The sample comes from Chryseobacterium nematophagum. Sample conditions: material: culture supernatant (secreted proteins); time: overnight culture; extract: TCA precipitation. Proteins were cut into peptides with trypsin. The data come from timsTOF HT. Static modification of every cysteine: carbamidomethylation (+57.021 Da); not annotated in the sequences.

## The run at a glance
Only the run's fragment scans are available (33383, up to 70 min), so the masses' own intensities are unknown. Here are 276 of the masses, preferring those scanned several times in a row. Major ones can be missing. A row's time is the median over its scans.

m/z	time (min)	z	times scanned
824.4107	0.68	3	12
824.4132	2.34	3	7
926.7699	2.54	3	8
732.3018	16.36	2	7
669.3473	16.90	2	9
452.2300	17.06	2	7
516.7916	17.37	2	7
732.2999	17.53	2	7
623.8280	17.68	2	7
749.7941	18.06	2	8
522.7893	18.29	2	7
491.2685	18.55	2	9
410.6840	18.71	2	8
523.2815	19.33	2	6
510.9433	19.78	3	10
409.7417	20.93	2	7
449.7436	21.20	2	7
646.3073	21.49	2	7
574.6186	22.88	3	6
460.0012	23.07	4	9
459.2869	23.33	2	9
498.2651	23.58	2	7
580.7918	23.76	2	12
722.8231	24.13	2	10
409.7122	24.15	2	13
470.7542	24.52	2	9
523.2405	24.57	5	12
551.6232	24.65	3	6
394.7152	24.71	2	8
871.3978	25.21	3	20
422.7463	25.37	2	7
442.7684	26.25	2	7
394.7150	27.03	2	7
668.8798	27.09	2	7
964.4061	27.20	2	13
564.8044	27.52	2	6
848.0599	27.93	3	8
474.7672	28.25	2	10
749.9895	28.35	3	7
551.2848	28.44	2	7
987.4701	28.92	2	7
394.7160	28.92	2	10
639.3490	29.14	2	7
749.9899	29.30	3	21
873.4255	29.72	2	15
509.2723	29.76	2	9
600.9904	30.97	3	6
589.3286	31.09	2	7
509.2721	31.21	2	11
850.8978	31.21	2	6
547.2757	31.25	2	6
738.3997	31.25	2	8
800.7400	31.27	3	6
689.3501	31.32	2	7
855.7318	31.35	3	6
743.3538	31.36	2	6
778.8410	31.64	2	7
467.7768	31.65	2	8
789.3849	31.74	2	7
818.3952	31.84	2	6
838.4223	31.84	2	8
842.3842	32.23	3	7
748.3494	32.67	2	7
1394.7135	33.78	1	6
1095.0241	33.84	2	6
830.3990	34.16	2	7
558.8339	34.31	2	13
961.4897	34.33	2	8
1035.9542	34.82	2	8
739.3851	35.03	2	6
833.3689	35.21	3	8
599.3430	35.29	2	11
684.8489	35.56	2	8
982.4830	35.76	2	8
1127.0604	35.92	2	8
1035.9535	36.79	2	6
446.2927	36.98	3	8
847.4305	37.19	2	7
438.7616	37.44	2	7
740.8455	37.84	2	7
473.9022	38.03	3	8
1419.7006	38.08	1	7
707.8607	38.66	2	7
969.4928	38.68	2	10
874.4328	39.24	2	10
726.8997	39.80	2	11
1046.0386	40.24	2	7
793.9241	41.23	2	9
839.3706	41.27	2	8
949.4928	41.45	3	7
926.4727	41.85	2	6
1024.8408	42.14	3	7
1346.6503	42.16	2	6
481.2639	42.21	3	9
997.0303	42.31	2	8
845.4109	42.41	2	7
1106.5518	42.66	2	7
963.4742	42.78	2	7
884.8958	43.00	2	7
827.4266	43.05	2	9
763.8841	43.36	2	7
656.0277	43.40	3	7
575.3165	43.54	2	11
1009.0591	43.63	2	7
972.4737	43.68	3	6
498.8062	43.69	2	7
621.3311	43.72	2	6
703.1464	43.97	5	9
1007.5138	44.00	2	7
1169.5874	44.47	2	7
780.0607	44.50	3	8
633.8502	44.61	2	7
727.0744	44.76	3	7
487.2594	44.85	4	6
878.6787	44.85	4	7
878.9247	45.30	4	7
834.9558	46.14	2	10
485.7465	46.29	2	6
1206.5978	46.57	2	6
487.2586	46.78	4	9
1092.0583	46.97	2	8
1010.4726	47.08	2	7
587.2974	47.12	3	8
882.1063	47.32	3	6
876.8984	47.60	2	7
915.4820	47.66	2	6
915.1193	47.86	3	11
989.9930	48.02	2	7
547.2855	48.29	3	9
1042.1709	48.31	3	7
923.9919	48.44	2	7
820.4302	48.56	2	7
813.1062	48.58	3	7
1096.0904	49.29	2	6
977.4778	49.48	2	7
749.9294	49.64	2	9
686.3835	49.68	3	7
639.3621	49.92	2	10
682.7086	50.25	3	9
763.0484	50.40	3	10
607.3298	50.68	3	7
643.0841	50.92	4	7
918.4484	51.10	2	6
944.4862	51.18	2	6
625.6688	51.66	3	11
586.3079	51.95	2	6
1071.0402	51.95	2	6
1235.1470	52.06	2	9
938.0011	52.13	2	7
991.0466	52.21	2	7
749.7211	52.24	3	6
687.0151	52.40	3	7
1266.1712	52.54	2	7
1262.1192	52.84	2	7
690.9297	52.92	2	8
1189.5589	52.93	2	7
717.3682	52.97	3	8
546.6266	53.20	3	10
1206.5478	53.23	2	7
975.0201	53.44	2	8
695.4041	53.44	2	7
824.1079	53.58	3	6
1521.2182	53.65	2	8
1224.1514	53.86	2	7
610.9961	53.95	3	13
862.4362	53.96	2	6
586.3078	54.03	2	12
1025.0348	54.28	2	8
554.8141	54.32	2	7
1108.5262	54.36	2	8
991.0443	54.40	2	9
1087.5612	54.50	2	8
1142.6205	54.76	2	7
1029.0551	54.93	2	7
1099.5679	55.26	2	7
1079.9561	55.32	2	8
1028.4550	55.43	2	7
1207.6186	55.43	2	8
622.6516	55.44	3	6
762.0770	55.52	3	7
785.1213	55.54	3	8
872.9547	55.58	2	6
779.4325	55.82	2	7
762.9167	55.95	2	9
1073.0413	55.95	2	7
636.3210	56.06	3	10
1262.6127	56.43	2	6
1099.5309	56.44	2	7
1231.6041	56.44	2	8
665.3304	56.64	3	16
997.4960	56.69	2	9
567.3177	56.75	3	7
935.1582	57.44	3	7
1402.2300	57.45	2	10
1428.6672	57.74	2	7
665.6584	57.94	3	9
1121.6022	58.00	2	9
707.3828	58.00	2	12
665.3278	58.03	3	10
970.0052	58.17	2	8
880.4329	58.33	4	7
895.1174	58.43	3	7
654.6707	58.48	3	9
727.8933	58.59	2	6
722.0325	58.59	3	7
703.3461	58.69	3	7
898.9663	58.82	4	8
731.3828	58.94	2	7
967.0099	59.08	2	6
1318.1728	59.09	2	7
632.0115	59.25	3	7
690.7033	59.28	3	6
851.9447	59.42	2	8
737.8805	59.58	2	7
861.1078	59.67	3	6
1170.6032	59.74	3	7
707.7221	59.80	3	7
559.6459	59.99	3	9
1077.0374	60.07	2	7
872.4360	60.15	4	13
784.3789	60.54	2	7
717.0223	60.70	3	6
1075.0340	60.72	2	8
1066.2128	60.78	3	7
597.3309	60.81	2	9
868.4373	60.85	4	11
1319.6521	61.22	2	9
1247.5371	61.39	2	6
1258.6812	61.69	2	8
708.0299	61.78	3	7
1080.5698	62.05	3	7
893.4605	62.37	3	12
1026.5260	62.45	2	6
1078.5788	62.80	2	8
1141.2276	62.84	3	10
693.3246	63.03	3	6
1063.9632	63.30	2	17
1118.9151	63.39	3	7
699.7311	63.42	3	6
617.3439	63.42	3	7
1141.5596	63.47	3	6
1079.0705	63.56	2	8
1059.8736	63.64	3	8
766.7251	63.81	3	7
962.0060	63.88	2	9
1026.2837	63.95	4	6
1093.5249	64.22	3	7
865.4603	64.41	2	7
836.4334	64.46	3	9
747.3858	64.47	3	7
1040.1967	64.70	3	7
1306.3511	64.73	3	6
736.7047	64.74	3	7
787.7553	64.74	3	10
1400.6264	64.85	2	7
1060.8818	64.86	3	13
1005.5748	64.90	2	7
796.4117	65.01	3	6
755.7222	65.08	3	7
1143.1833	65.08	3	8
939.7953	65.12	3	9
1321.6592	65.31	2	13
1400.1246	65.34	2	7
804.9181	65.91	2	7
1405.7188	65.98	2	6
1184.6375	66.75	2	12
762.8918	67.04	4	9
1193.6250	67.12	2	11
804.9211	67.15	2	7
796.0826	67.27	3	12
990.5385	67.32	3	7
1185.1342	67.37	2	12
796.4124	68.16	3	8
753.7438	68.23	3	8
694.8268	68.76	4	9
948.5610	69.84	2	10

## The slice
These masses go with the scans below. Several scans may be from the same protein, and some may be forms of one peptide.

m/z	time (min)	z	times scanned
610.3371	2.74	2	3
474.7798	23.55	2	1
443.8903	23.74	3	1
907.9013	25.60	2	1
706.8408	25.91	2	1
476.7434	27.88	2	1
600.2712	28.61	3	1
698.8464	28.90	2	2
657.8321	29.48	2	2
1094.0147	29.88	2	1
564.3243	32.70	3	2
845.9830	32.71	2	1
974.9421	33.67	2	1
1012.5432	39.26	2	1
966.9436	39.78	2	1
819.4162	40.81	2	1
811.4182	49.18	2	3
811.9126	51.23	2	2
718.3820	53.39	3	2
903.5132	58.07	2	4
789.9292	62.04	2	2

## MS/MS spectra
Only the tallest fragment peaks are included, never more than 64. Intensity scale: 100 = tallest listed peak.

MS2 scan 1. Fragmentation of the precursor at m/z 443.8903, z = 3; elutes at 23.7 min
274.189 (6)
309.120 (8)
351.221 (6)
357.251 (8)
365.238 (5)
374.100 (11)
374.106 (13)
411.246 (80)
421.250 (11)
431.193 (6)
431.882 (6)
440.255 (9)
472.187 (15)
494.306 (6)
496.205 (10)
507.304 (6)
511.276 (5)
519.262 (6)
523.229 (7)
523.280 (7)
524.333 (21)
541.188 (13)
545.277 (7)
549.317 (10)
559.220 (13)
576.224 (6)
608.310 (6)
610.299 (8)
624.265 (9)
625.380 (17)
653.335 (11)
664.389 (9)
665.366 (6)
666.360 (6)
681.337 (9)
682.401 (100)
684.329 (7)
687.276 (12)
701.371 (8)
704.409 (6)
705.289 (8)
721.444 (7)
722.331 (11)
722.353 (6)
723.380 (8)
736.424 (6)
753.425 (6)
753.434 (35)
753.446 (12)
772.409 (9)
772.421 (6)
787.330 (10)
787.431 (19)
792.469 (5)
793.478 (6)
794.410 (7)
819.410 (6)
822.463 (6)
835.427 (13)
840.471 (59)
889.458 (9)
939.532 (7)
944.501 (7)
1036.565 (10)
Best hit: QM(ox)DVSAGTIHVR (confidence 99%)
Protein: AsnC family transcriptional regulator (D1631_15395, A0A3M7TJD9)
Peak assignments: 682.401 (y6) | 411.246 (y3) | 840.471 (y8) | 753.434 (y7) | 524.333 (y4) | 625.380 (y5) | 472.187 (b4-H2O) | 559.220 (b5-H2O) | 687.276 (b7-H2O) | 374.100 (b3-NH3) | 1036.565 (y10-H2O) | 664.389 (y6-H2O) | 705.289 (b7) | 939.532 (y9) | 507.304 (y4-NH3) | 665.366 (y6-NH3) | 274.189 (y2) | 822.463 (y8-H2O)
Apparently also in the isolation window: KYASSANLHLPK (3+, m/z 443.58): 357.251 (y3) | 494.306 (y4) | 608.310 (b6) | 722.353 (b7) | 792.469 (y7) | 835.427 (b8)

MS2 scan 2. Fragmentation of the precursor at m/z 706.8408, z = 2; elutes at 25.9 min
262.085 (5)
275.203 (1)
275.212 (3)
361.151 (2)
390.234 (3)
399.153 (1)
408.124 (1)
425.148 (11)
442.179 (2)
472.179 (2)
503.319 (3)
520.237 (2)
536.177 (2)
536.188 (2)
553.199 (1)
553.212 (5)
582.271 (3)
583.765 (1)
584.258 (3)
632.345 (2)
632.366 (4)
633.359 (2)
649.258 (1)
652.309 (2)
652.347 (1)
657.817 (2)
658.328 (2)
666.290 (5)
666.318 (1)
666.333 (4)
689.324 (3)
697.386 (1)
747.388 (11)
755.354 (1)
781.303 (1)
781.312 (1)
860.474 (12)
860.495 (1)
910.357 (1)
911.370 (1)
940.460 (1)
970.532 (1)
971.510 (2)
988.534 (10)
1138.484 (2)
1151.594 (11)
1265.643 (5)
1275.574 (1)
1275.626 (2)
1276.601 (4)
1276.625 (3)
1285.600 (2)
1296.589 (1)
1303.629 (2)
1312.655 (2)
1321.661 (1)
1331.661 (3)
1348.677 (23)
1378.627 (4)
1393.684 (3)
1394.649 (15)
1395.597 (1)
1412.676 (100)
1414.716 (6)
Best hit: M(ox)NYQLDEIDKK (confidence 99%)
Protein: AsnC family transcriptional regulator (D1631_15395, A0A3M7TJD9)
Peak assignments: 1412.676 (precursor) | 860.474 (y7) | 747.388 (y6) | 425.148 (b3) | 1151.594 (y9) | 988.534 (y8) | 262.085 (b2) | 666.290 (b5) | 553.212 (b4) | 1265.643 (y10) | 632.366 (y5) | 503.319 (y4) | 275.212 (y2) | 390.234 (y3) | 971.510 (y8-NH3) | 1138.484 (b9) | 520.237 (int(YQLD)) | 536.177 (b4-NH3) | 361.151 (b3-CH4SO) | 781.312 (b6) | 408.124 (b3-NH3) | 970.532 (y8-H2O) | 910.357 (b7) | 649.258 (b5-NH3)

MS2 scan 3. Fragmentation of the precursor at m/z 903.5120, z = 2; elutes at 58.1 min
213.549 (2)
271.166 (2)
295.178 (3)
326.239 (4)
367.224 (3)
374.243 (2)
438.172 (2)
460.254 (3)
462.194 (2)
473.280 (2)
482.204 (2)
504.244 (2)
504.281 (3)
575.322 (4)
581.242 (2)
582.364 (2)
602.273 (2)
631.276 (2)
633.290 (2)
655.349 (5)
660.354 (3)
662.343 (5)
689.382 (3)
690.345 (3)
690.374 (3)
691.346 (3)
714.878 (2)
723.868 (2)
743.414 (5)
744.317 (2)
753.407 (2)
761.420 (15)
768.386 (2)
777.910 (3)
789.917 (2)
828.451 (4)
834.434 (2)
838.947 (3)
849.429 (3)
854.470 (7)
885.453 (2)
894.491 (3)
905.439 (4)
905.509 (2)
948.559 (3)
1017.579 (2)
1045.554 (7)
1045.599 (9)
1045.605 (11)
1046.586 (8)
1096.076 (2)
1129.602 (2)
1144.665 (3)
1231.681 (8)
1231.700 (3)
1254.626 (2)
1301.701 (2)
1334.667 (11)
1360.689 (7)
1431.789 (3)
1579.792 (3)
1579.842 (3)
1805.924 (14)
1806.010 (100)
Best hit: VKFEASVPLFEDILAK (confidence 90%)
Protein: YceI family protein (D1632_17145, A0A3M7L994)
Peak assignments: 1806.010 (precursor) | 761.420 (b7) | 1045.599 (y9) | 743.414 (b7-H2O) | 662.343 (b6) | 575.322 (b5) | 948.559 (y8) | 894.491 (precursor-H2O^2) | 504.281 (b4) | 1431.789 (y13) | 1231.700 (y11) | 1144.665 (y10) | 789.917 (y14^2)

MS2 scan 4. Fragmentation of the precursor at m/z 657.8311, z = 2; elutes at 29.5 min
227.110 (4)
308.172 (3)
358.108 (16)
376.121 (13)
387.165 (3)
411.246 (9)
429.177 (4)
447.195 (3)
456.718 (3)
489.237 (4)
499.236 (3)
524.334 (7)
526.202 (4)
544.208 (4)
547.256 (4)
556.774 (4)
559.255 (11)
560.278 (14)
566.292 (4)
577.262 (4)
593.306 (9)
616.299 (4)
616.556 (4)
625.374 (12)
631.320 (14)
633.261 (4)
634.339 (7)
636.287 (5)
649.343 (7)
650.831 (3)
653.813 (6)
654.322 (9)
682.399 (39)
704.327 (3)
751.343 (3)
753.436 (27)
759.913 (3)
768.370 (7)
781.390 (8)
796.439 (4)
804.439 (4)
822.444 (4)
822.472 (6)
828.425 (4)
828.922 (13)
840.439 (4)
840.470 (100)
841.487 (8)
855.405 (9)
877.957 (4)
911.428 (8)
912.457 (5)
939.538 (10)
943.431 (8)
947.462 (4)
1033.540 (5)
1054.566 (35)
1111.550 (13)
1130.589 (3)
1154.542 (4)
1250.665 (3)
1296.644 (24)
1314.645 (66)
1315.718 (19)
Relative to scan 1, the neutral mass is about 15.00 Da lighter. Shared peaks include that scan's y3, y4, y5, y6, y7, y8 and y9.
Best hit: Q(deam)MDVSAGTIHVR (confidence 99%)
Protein: AsnC family transcriptional regulator (D1631_15395, A0A3M7TJD9)
Peak assignments: 840.470 (y8) | 1314.645 (precursor) | 682.399 (y6) | 1054.566 (y10) | 753.436 (y7) | 358.108 (b3-H2O) | 376.121 (b3) | 625.374 (y5) | 939.538 (y9) | 411.246 (y3) | 593.306 (y11^2) | 524.334 (y4) | 633.261 (b6) | 544.208 (b5-H2O)

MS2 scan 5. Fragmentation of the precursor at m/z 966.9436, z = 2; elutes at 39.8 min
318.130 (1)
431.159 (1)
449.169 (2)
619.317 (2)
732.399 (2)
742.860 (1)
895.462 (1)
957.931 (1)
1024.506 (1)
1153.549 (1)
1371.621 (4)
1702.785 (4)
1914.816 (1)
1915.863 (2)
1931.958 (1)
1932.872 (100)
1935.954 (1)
Best hit: TESMISMEEYLSDKNR (confidence 99%)
Protein: AsnC family transcriptional regulator (D1631_15395, A0A3M7TJD9)
Peak assignments: 1932.872 (precursor) | 1371.621 (y11) | 1702.785 (y14) | 732.399 (y6) | 619.317 (y5) | 449.169 (b4) | 957.931 (precursor-H2O^2) | 1024.506 (y8) | 1153.549 (y9) | 895.462 (y7) | 318.130 (b3) | 742.860 (y12^2) | 431.159 (b4-H2O)

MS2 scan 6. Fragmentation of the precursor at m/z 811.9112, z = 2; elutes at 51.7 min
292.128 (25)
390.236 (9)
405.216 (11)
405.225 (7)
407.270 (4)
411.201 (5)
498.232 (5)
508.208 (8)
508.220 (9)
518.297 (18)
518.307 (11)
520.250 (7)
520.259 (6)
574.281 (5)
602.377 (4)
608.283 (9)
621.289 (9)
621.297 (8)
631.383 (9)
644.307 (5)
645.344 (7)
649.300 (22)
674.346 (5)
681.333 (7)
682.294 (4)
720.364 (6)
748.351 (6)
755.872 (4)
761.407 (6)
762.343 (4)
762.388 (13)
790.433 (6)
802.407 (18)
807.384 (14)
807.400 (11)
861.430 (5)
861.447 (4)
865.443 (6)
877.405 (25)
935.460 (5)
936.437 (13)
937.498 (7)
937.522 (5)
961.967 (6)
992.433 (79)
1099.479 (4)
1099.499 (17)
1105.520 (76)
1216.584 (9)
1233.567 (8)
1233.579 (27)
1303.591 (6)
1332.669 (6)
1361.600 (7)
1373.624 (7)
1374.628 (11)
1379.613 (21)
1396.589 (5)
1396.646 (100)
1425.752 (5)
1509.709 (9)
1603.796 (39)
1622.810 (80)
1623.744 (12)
Best hit: IIYQIDDIQ(deam)DVMR (confidence 99%)
Protein: AsnC family transcriptional regulator (D1631_15395, A0A3M7TJD9)
Peak assignments: 1396.646 (y11) | 1622.810 (precursor) | 992.433 (y8) | 1105.520 (y9) | 1233.579 (y10) | 292.128 (int(YQ)) | 877.405 (y7) | 649.300 (y5) | 1379.613 (y11-NH3) | 518.297 (b4) | 762.388 (y6) | 405.216 (int(IYQ)) | 390.236 (b3) | 631.383 (b5) | 1509.709 (y12) | 608.283 (y10-H2O^2) | 405.225 (y3) | 520.259 (y4) | 861.430 (b7)

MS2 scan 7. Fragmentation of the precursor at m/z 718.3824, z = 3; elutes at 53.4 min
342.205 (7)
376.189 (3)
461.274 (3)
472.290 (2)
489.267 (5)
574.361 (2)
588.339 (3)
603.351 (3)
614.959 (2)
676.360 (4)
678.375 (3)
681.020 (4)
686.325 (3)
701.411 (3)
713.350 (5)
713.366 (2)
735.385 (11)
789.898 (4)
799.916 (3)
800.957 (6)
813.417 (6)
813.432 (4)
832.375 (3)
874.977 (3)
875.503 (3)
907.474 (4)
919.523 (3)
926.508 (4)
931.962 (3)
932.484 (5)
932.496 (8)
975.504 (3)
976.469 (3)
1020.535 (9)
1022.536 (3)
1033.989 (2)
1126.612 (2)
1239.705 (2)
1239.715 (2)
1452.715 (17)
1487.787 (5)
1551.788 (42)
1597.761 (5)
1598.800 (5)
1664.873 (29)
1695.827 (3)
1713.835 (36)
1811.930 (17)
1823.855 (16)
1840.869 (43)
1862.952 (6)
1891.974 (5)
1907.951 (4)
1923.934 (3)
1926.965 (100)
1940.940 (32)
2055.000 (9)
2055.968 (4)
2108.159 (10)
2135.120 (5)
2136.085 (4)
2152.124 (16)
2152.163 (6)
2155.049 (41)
Best hit: ILDFLVENTRM(ox)PFTEIAK (confidence 90%)
Protein: AsnC family transcriptional regulator (D1631_15395, A0A3M7TJD9)
Peak assignments: 1926.965 (y16) | 1551.788 (y13) | 1664.873 (y14) | 1811.930 (y15) | 1452.715 (y12) | 1020.535 (y17^2) | 342.205 (b3) | 1487.787 (y13-CH4SO) | 489.267 (b4) | 926.508 (b8-H2O) | 376.189 (int(LDF)) | 461.274 (a4) | 701.411 (b6)

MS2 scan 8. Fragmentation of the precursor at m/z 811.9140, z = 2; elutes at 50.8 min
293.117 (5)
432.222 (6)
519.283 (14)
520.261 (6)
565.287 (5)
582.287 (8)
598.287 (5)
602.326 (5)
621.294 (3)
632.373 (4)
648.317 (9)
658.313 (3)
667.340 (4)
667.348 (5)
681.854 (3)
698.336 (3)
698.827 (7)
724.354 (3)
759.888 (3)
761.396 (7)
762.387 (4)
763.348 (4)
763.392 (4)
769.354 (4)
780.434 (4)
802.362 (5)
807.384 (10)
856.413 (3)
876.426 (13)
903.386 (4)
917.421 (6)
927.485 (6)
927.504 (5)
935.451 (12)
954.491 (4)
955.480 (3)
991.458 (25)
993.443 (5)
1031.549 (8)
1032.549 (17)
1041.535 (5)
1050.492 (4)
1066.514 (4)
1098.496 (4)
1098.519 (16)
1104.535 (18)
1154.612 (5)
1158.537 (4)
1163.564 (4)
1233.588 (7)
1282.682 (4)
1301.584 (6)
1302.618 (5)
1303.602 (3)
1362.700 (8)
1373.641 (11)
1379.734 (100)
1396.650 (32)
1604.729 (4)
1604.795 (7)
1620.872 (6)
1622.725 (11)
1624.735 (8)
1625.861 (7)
The same precursor as scan 6. A modification may sit on another residue here, which would move the fragments between the two sites. The peaks in common include that scan's y4, y10 and y11.
Best hit: IIYQ(deam)IDDIQDVMR (confidence 99%)
Protein: AsnC family transcriptional regulator (D1631_15395, A0A3M7TJD9)
Peak assignments: 1396.650 (y11) | 991.458 (y8) | 1104.535 (y9) | 519.283 (b4) | 876.426 (y7) | 648.317 (y5) | 1233.588 (y10) | 698.827 (y11^2) | 761.396 (y6) | 520.261 (y4) | 632.373 (b5)

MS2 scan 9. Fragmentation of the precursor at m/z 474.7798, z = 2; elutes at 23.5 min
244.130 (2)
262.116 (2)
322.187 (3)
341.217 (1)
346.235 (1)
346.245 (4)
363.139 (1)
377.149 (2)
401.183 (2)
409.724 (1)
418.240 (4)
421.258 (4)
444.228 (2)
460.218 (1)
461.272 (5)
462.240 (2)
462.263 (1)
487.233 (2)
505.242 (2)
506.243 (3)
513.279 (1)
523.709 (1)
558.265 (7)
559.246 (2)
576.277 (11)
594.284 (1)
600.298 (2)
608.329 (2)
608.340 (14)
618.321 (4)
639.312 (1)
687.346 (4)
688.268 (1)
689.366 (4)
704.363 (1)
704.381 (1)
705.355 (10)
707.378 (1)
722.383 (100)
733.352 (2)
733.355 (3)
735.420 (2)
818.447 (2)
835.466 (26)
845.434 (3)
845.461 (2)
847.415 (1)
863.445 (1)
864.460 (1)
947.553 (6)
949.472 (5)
Best hit: IINFDKAK (confidence 99%)
Protein: YceI family protein (D1632_17145, A0A3M7L994)
Peak assignments: 722.383 (y6) | 835.466 (y7) | 608.340 (y5) | 705.355 (y6-NH3) | 461.272 (y4) | 346.245 (y3) | 418.240 (y7^2) | 505.242 (int(NFDK)) | 818.447 (y7-NH3) | 244.130 (int(DK)) | 409.724 (y7-NH3^2) | 341.217 (b3)

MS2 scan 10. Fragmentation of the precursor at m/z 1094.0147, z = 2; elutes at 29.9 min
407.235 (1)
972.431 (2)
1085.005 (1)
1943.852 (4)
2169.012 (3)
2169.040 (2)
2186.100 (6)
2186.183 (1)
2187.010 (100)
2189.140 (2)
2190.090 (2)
Best hit: LMEEHFNESYAETAKYPK (confidence 60%)
Protein: YceI family protein (D1632_17145, A0A3M7L994), if the peptide is right
Peak assignments: 2187.010 (precursor) | 1943.852 (b16) | 972.431 (b16^2) | 1085.005 (precursor-H2O^2) | 407.235 (y3)

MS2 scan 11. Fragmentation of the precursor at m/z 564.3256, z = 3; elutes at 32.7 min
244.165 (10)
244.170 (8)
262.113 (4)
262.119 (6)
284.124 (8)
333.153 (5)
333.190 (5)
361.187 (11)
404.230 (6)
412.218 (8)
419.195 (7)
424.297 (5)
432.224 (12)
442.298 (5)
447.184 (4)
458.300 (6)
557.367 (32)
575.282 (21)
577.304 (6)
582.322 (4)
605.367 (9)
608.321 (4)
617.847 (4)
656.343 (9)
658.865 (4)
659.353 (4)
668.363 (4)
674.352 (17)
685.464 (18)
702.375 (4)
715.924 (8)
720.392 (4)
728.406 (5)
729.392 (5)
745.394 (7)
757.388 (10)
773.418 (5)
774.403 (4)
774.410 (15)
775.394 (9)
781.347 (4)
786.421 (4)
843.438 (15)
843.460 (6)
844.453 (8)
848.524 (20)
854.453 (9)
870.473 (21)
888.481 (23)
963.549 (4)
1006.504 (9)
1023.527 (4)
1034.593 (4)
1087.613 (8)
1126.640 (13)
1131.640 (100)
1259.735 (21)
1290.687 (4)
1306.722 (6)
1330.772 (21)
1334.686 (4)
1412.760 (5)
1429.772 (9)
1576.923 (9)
Best hit: GGFVAKPADYKVTIPK (confidence 99%)
Protein: YceI family protein (D1632_17145, A0A3M7L994)
Peak assignments: 1131.640 (y10) | 557.367 (y5) | 1259.735 (y11) | 1330.772 (y12) | 575.282 (int(PADYK)) | 848.524 (y7) | 685.464 (y6) | 674.352 (int(PADYKV)) | 843.438 (b9) | 432.224 (b5) | 361.187 (b4) | 244.165 (y2) | 1429.772 (b14-H2O) | 1006.504 (b10) | 1576.923 (y14) | 412.218 (int(KPAD)) | 284.124 (int(PAD)) | 404.230 (a5) | 458.300 (y4) | 262.119 (b3) | 728.406 (b8) | 333.190 (a4) | 659.353 (b13-NH3^2) | 658.865 (b13-H2O^2) | 963.549 (y8) | 608.321 (b12-H2O^2) | 1034.593 (y9)

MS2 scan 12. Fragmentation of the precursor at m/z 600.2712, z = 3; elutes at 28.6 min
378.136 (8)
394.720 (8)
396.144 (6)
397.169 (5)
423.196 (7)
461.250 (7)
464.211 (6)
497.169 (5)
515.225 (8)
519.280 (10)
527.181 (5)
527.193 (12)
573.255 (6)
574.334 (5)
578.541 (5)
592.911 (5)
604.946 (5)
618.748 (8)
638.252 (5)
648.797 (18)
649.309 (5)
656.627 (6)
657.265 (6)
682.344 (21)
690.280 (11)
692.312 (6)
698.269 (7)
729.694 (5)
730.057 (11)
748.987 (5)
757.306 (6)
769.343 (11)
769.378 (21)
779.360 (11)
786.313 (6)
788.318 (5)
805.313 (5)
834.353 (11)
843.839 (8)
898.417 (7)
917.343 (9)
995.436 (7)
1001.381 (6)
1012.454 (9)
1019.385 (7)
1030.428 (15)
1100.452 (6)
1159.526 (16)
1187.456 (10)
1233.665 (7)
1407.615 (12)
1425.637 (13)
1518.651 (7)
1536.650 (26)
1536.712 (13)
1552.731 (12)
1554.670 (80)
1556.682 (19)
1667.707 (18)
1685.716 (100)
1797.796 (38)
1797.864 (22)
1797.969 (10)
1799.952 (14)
Best hit: LMEEHFNESYAETAK (confidence 99%)
Protein: YceI family protein (D1632_17145, A0A3M7L994)
Peak assignments: 1685.716 (y14) | 1554.670 (y13) | 1536.650 (y13-H2O) | 682.344 (y6) | 769.378 (y7) | 1667.707 (y14-H2O) | 648.797 (y11^2) | 1159.526 (y10) | 1030.428 (b8) | 1425.637 (y12) | 1407.615 (y12-H2O) | 527.193 (int(MEEH)) | 769.343 (b6-H2O) | 834.353 (y14-H2O^2) | 519.280 (y5) | 1012.454 (y9) | 995.436 (y9-NH3) | 898.417 (y8) | 1100.452 (b9-NH3)

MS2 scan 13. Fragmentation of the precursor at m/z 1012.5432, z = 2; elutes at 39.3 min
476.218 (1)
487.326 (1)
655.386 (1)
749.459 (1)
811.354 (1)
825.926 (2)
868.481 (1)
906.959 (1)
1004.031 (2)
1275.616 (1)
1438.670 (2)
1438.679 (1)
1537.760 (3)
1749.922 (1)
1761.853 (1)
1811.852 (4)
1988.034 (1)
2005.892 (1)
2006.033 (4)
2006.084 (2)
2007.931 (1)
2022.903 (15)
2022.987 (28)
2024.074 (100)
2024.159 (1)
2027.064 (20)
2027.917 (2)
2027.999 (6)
Best hit: KIAENVNVEYDYVLVKQ (confidence 90%)
Protein: YceI family protein (D1632_17145, A0A3M7L994)
Peak assignments: 2024.074 (precursor) | 1537.760 (b13) | 1004.031 (precursor-NH3^2) | 825.926 (b14^2) | 1438.679 (b12) | 487.326 (y4) | 868.481 (b8) | 1275.616 (b11) | 1749.922 (b15) | 655.386 (b6) | 749.459 (y6)

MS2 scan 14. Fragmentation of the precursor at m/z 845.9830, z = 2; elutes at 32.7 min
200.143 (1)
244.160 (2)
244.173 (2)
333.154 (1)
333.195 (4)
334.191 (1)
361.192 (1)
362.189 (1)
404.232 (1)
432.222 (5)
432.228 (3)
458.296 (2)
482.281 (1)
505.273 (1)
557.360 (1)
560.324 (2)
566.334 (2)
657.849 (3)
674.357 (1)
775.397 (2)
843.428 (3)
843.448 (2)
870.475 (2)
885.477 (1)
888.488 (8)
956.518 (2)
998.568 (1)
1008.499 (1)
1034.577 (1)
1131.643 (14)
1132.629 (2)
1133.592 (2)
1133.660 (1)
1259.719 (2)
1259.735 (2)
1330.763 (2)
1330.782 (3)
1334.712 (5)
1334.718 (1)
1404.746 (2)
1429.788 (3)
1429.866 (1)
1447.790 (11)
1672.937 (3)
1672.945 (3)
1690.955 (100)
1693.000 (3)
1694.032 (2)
The same neutral mass as scan 11, at another charge and at about the same time. Recurring here: scan 11's b5, b9, y4, y5, y9, y10, y11 and y12.
Best hit: GGFVAKPADYKVTIPK (confidence 99%)
Protein: YceI family protein (D1632_17145, A0A3M7L994)
Peak assignments: 1690.955 (precursor) | 1131.643 (y10) | 1447.790 (b14) | 432.222 (b5) | 1334.712 (b13) | 333.195 (a4) | 843.428 (b9) | 1330.782 (y12) | 1429.788 (b14-H2O) | 1259.735 (y11) | 560.324 (b6) | 566.334 (y10^2) | 458.296 (y4) | 674.357 (int(PADYKV)) | 404.232 (a5) | 1429.866 (y13) | 361.192 (b4) | 1034.577 (y9) | 482.281 (y8^2) | 557.360 (y5)

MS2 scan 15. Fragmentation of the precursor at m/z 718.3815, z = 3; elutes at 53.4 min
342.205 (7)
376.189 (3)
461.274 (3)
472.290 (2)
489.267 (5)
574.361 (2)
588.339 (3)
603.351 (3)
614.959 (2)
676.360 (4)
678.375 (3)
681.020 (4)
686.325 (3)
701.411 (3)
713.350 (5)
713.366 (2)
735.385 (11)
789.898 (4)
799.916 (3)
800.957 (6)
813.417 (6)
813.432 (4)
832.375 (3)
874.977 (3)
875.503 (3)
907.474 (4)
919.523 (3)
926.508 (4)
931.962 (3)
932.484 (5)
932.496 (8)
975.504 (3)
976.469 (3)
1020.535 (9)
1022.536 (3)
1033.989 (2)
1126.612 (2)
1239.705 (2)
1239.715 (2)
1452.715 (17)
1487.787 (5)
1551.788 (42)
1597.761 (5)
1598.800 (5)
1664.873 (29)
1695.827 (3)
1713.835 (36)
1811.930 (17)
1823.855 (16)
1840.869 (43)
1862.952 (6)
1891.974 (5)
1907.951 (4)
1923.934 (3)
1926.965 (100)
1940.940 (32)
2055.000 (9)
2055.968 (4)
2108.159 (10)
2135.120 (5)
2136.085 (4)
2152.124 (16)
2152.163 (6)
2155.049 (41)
The same precursor as scan 7 and at about the same time. Shared peaks include that scan's b4, b6, y12, y13, y14, y15, y16 and y17^2.
Best hit: ILDFLVENTRM(ox)PFTEIAK (confidence 90%)
Protein: AsnC family transcriptional regulator (D1631_15395, A0A3M7TJD9)
Peak assignments: 1926.965 (y16) | 1551.788 (y13) | 1664.873 (y14) | 1811.930 (y15) | 1452.715 (y12) | 1020.535 (y17^2) | 342.205 (b3) | 1487.787 (y13-CH4SO) | 489.267 (b4) | 926.508 (b8-H2O) | 376.189 (int(LDF)) | 461.274 (a4) | 701.411 (b6)

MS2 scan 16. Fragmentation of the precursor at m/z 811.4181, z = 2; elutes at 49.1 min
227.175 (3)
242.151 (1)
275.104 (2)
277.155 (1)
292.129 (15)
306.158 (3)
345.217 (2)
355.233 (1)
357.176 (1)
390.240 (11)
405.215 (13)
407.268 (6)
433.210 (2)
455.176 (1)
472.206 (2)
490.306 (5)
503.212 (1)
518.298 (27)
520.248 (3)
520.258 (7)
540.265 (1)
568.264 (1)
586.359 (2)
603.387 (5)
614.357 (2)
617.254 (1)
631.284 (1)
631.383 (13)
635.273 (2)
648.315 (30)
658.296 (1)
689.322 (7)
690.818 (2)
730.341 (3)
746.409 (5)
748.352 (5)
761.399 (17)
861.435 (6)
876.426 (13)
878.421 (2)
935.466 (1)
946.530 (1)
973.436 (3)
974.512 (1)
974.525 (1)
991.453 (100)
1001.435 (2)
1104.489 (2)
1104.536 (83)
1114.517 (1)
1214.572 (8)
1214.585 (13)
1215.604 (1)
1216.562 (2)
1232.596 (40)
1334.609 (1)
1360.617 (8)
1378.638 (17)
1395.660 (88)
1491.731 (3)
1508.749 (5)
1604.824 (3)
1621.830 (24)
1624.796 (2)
Against scan 6, this peptide measures about 0.99 Da lighter. Shared peaks include that scan's b3, b4, b5, b7 and y4. Shifted by that mass: that scan's y5 to 648.315, y6 to 761.399, y7 to 876.426, y8 to 991.453, y9 to 1104.536.
Best hit: IIYQIDDIQDVMR (confidence 99%)
Protein: AsnC family transcriptional regulator (D1631_15395, A0A3M7TJD9)
Peak assignments: 991.453 (y8) | 1395.660 (y11) | 1104.536 (y9) | 1232.596 (y10) | 648.315 (y5) | 518.298 (b4) | 1621.830 (precursor) | 1378.638 (y11-NH3) | 761.399 (y6) | 292.129 (int(YQ)) | 876.426 (y7) | 631.383 (b5) | 405.215 (int(IYQ)) | 1214.585 (y10-H2O) | 390.240 (b3) | 689.322 (y11-H2O^2) | 520.258 (y4) | 861.435 (b7) | 490.306 (a4) | 1508.749 (y12) | 603.387 (a5) | 746.409 (b6) | 1491.731 (y12-NH3) | 306.158 (y2) | 227.175 (b2) | 973.436 (y8-H2O) | 614.357 (b5-NH3) | 472.206 (int(QIDD)) | 631.284 (y5-NH3) | 277.155 (int(IY)) | 946.530 (a8) | 242.151 (int(QI)) | 974.525 (b8) | 357.176 (int(QID))

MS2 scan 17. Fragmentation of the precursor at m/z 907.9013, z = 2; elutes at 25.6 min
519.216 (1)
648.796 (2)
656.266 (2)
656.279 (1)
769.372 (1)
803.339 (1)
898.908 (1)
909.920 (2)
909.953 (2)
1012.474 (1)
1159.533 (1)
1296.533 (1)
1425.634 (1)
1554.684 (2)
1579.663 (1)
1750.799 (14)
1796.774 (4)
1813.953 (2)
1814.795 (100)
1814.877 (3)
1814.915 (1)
Compared with scan 12, this peptide measures about 16.00 Da heavier. The peaks in common include that scan's y7, y9, y10, y11^2, y12 and y13.
Best hit: LM(ox)EEHFNESYAETAK (confidence 90%)
Protein: YceI family protein (D1632_17145, A0A3M7L994)
Peak assignments: 1814.795 (precursor) | 1554.684 (y13) | 656.266 (b5) | 648.796 (y11^2) | 1159.533 (y10) | 803.339 (b6) | 519.216 (b4) | 1012.474 (y9) | 898.908 (precursor-H2O^2) | 1579.663 (b13-H2O) | 769.372 (y7) | 1425.634 (y12) | 1296.533 (b10)

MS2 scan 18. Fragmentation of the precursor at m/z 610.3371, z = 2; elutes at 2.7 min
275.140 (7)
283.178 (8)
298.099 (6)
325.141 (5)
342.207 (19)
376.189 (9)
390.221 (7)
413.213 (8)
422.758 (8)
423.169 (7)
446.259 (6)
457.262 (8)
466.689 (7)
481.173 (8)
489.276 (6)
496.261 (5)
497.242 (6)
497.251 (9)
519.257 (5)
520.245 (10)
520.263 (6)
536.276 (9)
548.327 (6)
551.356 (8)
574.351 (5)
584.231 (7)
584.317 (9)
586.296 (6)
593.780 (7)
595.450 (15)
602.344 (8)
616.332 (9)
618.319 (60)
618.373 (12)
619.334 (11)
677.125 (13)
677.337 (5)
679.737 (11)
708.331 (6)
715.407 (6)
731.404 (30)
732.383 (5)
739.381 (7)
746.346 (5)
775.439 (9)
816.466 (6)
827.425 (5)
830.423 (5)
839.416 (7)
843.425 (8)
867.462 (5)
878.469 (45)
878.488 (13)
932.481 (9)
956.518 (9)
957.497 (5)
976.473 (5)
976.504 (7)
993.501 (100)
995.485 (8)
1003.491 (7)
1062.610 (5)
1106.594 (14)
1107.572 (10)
Against scan 15, the neutral mass is about 933.46 Da lighter. Recurring here: scan 15's b3 and b4. Shifted by that mass: scan 15's y12 to 519.257 (y4 here), y13 to 618.319 (y5 here), y14 to 731.404 (y6 here), y15 to 878.469 (y7 here), y16 to 993.501 (y8 here).
Best hit: ILDFLVENTR (confidence 99%)
Protein: AsnC family transcriptional regulator (D1631_15395, A0A3M7TJD9)
Peak assignments: 993.501 (y8) | 618.319 (y5) | 878.469 (y7) | 731.404 (y6) | 342.207 (b3) | 1106.594 (y9) | 497.251 (y8^2) | 376.189 (int(LDF)) | 602.344 (b5) | 489.276 (b4) | 976.473 (y8-NH3) | 519.257 (y4)

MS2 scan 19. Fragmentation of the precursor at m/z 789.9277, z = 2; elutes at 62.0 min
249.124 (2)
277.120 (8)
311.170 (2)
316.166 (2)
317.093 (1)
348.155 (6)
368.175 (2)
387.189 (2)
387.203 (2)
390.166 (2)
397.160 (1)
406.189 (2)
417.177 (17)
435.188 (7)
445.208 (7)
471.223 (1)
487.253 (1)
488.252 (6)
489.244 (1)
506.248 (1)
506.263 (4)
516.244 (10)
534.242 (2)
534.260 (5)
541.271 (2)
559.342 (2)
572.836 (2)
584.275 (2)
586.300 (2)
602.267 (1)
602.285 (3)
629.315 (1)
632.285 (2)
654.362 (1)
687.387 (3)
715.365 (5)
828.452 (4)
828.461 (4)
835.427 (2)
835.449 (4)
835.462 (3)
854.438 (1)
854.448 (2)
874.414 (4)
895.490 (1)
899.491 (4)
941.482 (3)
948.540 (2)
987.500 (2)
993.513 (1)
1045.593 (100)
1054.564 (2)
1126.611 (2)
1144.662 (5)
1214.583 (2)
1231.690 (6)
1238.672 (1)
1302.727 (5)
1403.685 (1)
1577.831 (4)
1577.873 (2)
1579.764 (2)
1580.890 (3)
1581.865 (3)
Relative to scan 3, the neutral mass is about 227.17 Da lighter. The peaks in common include that scan's y8, y9, y10 and y11. Moved by the same mass: scan 3's b4 to 277.120 (b2 here), b5 to 348.155 (b3 here), b7 to 534.260 (b5 here).
Best hit: FEASVPLFEDILAK (confidence 99%)
Protein: YceI family protein (D1632_17145, A0A3M7L994)
Peak assignments: 1045.593 (y9) | 417.177 (b4-H2O) | 516.244 (b5-H2O) | 277.120 (b2) | 435.188 (b4) | 1231.690 (y11) | 348.155 (b3) | 1302.727 (y12) | 534.260 (b5) | 715.365 (int(PLFEDI)) | 1144.662 (y10) | 506.263 (a5) | 835.462 (y7) | 602.285 (int(PLFED)) | 387.189 (int(EASV)) | 948.540 (y8) | 249.124 (a2) | 572.836 (y10^2) | 559.342 (y5) | 487.253 (int(PLFE))

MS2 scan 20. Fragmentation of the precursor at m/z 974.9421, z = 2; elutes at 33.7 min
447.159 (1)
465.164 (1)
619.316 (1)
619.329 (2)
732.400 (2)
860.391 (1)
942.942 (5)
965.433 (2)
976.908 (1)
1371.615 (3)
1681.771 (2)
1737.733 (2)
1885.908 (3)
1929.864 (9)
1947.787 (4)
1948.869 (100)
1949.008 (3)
Against scan 5, the neutral mass is about 16.00 Da heavier. Shared peaks include that scan's y5, y6 and y11. Shifted by that mass: scan 5's b4 to 465.164.
Best hit: TESM(ox)ISMEEYLSDKNR (confidence 90%)
Protein: AsnC family transcriptional regulator (D1631_15395, A0A3M7TJD9)
Peak assignments: 1948.869 (precursor) | 942.942 (precursor-CH4SO^2) | 1371.615 (y11) | 732.400 (y6) | 619.316 (y5) | 447.159 (b4-H2O) | 465.164 (b4)

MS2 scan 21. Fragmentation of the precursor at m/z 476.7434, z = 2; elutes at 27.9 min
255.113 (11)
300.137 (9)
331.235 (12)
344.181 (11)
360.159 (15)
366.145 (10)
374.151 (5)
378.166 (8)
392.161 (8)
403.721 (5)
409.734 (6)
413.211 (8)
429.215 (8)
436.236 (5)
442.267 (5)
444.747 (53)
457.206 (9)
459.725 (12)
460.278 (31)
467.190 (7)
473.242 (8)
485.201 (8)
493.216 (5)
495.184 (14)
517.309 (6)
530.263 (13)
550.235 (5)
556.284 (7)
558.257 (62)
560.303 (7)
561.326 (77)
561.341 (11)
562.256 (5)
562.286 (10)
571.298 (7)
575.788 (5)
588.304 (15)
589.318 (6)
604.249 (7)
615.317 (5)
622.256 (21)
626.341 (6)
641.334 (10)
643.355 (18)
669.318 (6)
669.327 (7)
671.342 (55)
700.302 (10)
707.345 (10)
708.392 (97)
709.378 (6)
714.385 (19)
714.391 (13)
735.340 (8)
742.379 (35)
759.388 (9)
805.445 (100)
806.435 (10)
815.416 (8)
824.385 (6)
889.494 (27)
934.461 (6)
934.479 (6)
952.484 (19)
Best hit: M(ox)PFTEIAK (confidence 99%)
Protein: AsnC family transcriptional regulator (D1631_15395, A0A3M7TJD9)
Peak assignments: 805.445 (y7) | 708.392 (y6) | 561.326 (y5) | 558.257 (b5-CH4SO) | 671.342 (b6-CH4SO) | 444.747 (precursor-CH4SO^2) | 742.379 (b7-CH4SO) | 460.278 (y4) | 622.256 (b5) | 952.484 (precursor) | 588.304 (int(PFTEI)) | 360.159 (int(FTE-H2O)) | 331.235 (y3) | 344.181 (int(TEI)) | 707.345 (a6) | 735.340 (b6) | 429.215 (b4-CH4SO) | 392.161 (b3) | 378.166 (int(FTE)) | 604.249 (b5-H2O) | 493.216 (b4) | 374.151 (b3-H2O) | 442.267 (y4-H2O)

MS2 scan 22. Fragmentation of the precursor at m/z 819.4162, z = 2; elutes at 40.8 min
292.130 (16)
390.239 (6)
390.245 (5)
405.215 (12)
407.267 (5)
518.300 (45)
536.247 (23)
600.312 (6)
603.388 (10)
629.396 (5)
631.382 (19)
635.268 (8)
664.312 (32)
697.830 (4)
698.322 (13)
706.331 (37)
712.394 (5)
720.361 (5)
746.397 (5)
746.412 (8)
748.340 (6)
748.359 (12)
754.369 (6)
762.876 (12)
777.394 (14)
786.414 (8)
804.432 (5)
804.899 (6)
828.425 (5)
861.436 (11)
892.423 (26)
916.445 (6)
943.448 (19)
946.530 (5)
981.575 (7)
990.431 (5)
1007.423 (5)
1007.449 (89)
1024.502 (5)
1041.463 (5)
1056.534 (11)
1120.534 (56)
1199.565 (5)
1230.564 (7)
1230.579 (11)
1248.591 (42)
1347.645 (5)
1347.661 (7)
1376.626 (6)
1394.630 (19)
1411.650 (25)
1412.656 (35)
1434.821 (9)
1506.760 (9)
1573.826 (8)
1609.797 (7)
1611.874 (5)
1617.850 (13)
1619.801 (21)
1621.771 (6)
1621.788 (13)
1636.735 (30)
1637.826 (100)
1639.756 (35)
Relative to scan 16, this peptide measures about 16.00 Da heavier. Recurring here: scan 16's b3, b4, b5, b6 and b7. Moved by the same mass: scan 16's y4 to 536.247, y5 to 664.312, y6 to 777.394, y7 to 892.423, y8 to 1007.449.
Best hit: IIYQIDDIQDVM(ox)R (confidence 99%)
Protein: AsnC family transcriptional regulator (D1631_15395, A0A3M7TJD9)
Peak assignments: 1637.826 (precursor) | 1007.449 (y8) | 1120.534 (y9) | 518.300 (b4) | 1248.591 (y10) | 706.331 (y11^2) | 1412.656 (y11 M+1) | 664.312 (y5) | 892.423 (y7) | 1411.650 (y11) | 536.247 (y4) | 1394.630 (y11-NH3) | 943.448 (y8-CH4SO) | 631.382 (b5) | 292.130 (int(YQ)) | 777.394 (y6) | 762.876 (y12^2) | 405.215 (int(IYQ)) | 861.436 (b7) | 1230.579 (y10-H2O) | 1056.534 (y9-CH4SO) | 603.388 (a5) | 746.412 (b6) | 1347.661 (y11-CH4SO) | 600.312 (y5-CH4SO) | 754.369 (y12-NH3^2) | 390.239 (b3) | 990.431 (y8-NH3) | 828.425 (y7-CH4SO)

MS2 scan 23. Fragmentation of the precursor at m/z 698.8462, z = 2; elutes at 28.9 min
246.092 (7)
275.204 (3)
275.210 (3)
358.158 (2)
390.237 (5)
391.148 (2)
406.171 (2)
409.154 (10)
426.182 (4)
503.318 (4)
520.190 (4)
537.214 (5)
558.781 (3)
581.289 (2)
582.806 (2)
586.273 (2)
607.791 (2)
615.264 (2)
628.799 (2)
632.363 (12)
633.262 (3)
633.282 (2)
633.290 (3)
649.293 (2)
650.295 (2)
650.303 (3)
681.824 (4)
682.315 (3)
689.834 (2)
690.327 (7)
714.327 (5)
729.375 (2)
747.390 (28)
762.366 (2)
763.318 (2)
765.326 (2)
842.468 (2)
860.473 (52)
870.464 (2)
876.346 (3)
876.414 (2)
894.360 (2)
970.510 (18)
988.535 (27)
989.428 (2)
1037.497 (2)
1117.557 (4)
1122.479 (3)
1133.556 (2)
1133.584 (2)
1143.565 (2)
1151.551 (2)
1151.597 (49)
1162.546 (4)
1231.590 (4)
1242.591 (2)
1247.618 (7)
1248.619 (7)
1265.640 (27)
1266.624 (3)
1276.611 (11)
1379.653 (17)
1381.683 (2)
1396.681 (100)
Against scan 2, this peptide measures about 15.99 Da lighter. The peaks in common include that scan's y3, y4, y5, y6, y7, y8, y9 and y10. Shifted by that mass: that scan's b2 to 246.092, b3 to 409.154, b4 to 537.214, b5 to 650.295, b6 to 765.326.
Best hit: MNYQLDEIDKK (confidence 99%)
Protein: AsnC family transcriptional regulator (D1631_15395, A0A3M7TJD9)
Peak assignments: 1396.681 (precursor) | 860.473 (y7) | 1151.597 (y9) | 747.390 (y6) | 1265.640 (y10) | 988.535 (y8) | 632.363 (y5) | 409.154 (b3) | 1248.619 (y10-NH3) | 690.327 (precursor-NH3^2) | 1247.618 (y10-H2O) | 246.092 (b2) | 537.214 (b4) | 390.237 (y3) | 503.318 (y4) | 520.190 (b4-NH3) | 1122.479 (b9) | 275.210 (y2) | 894.360 (b7) | 1133.584 (y9-H2O) | 406.171 (int(NYQ)) | 765.326 (b6) | 650.295 (b5) | 842.468 (y7-H2O) | 729.375 (y6-H2O) | 689.834 (precursor-H2O^2) | 391.148 (b3-H2O)

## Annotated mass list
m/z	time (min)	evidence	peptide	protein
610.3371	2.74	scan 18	ILDFLVENTR	AsnC family transcriptional regulator (A0A3M7TJD9)
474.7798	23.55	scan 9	IINFDKAK	YceI family protein (A0A3M7L994)
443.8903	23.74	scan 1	QM(ox)DVSAGTIHVR	AsnC family transcriptional regulator (A0A3M7TJD9)
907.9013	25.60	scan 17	LM(ox)EEHFNESYAETAK	YceI family protein (A0A3M7L994)
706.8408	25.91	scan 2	M(ox)NYQLDEIDKK	AsnC family transcriptional regulator (A0A3M7TJD9)
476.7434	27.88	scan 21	M(ox)PFTEIAK	AsnC family transcriptional regulator (A0A3M7TJD9)
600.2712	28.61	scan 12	LMEEHFNESYAETAK	YceI family protein (A0A3M7L994)
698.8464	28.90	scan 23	MNYQLDEIDKK	AsnC family transcriptional regulator (A0A3M7TJD9)
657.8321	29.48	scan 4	Q(deam)MDVSAGTIHVR	AsnC family transcriptional regulator (A0A3M7TJD9)
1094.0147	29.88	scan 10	LMEEHFNESYAETAKYPK (uncertain)	YceI family protein (A0A3M7L994), if the peptide is right
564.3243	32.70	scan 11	GGFVAKPADYKVTIPK	YceI family protein (A0A3M7L994)
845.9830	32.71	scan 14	GGFVAKPADYKVTIPK	YceI family protein (A0A3M7L994)
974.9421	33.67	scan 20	TESM(ox)ISMEEYLSDKNR	AsnC family transcriptional regulator (A0A3M7TJD9)
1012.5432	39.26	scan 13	KIAENVNVEYDYVLVKQ	YceI family protein (A0A3M7L994)
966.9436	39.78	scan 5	TESMISMEEYLSDKNR	AsnC family transcriptional regulator (A0A3M7TJD9)
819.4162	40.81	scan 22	IIYQIDDIQDVM(ox)R	AsnC family transcriptional regulator (A0A3M7TJD9)
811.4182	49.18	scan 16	IIYQIDDIQDVMR	AsnC family transcriptional regulator (A0A3M7TJD9)
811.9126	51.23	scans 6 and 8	IIYQ(deam)IDDIQDVMR	AsnC family transcriptional regulator (A0A3M7TJD9)
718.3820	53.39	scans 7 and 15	ILDFLVENTRM(ox)PFTEIAK	AsnC family transcriptional regulator (A0A3M7TJD9)
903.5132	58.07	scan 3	VKFEASVPLFEDILAK	YceI family protein (A0A3M7L994)
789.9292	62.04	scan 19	FEASVPLFEDILAK	YceI family protein (A0A3M7L994)

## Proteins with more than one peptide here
- Scans 1, 2, 4, 5, 6, 7, 8, 15, 16, 18, 20, 21, 22 and 23: 7 peptides of AsnC family transcriptional regulator (D1631_15395, A0A3M7TJD9). These scans cover residues 1-41 and 121-149 of its 156 residues.
- Scans 3, 9, 11, 12, 13, 14, 17 and 19: 6 peptides of YceI family protein (D1632_17145, A0A3M7L994). These scans cover residues 29-44, 74-88, 98-105, 145-160 and 165-181 of its 181 residues. Scan 10 may belong here too.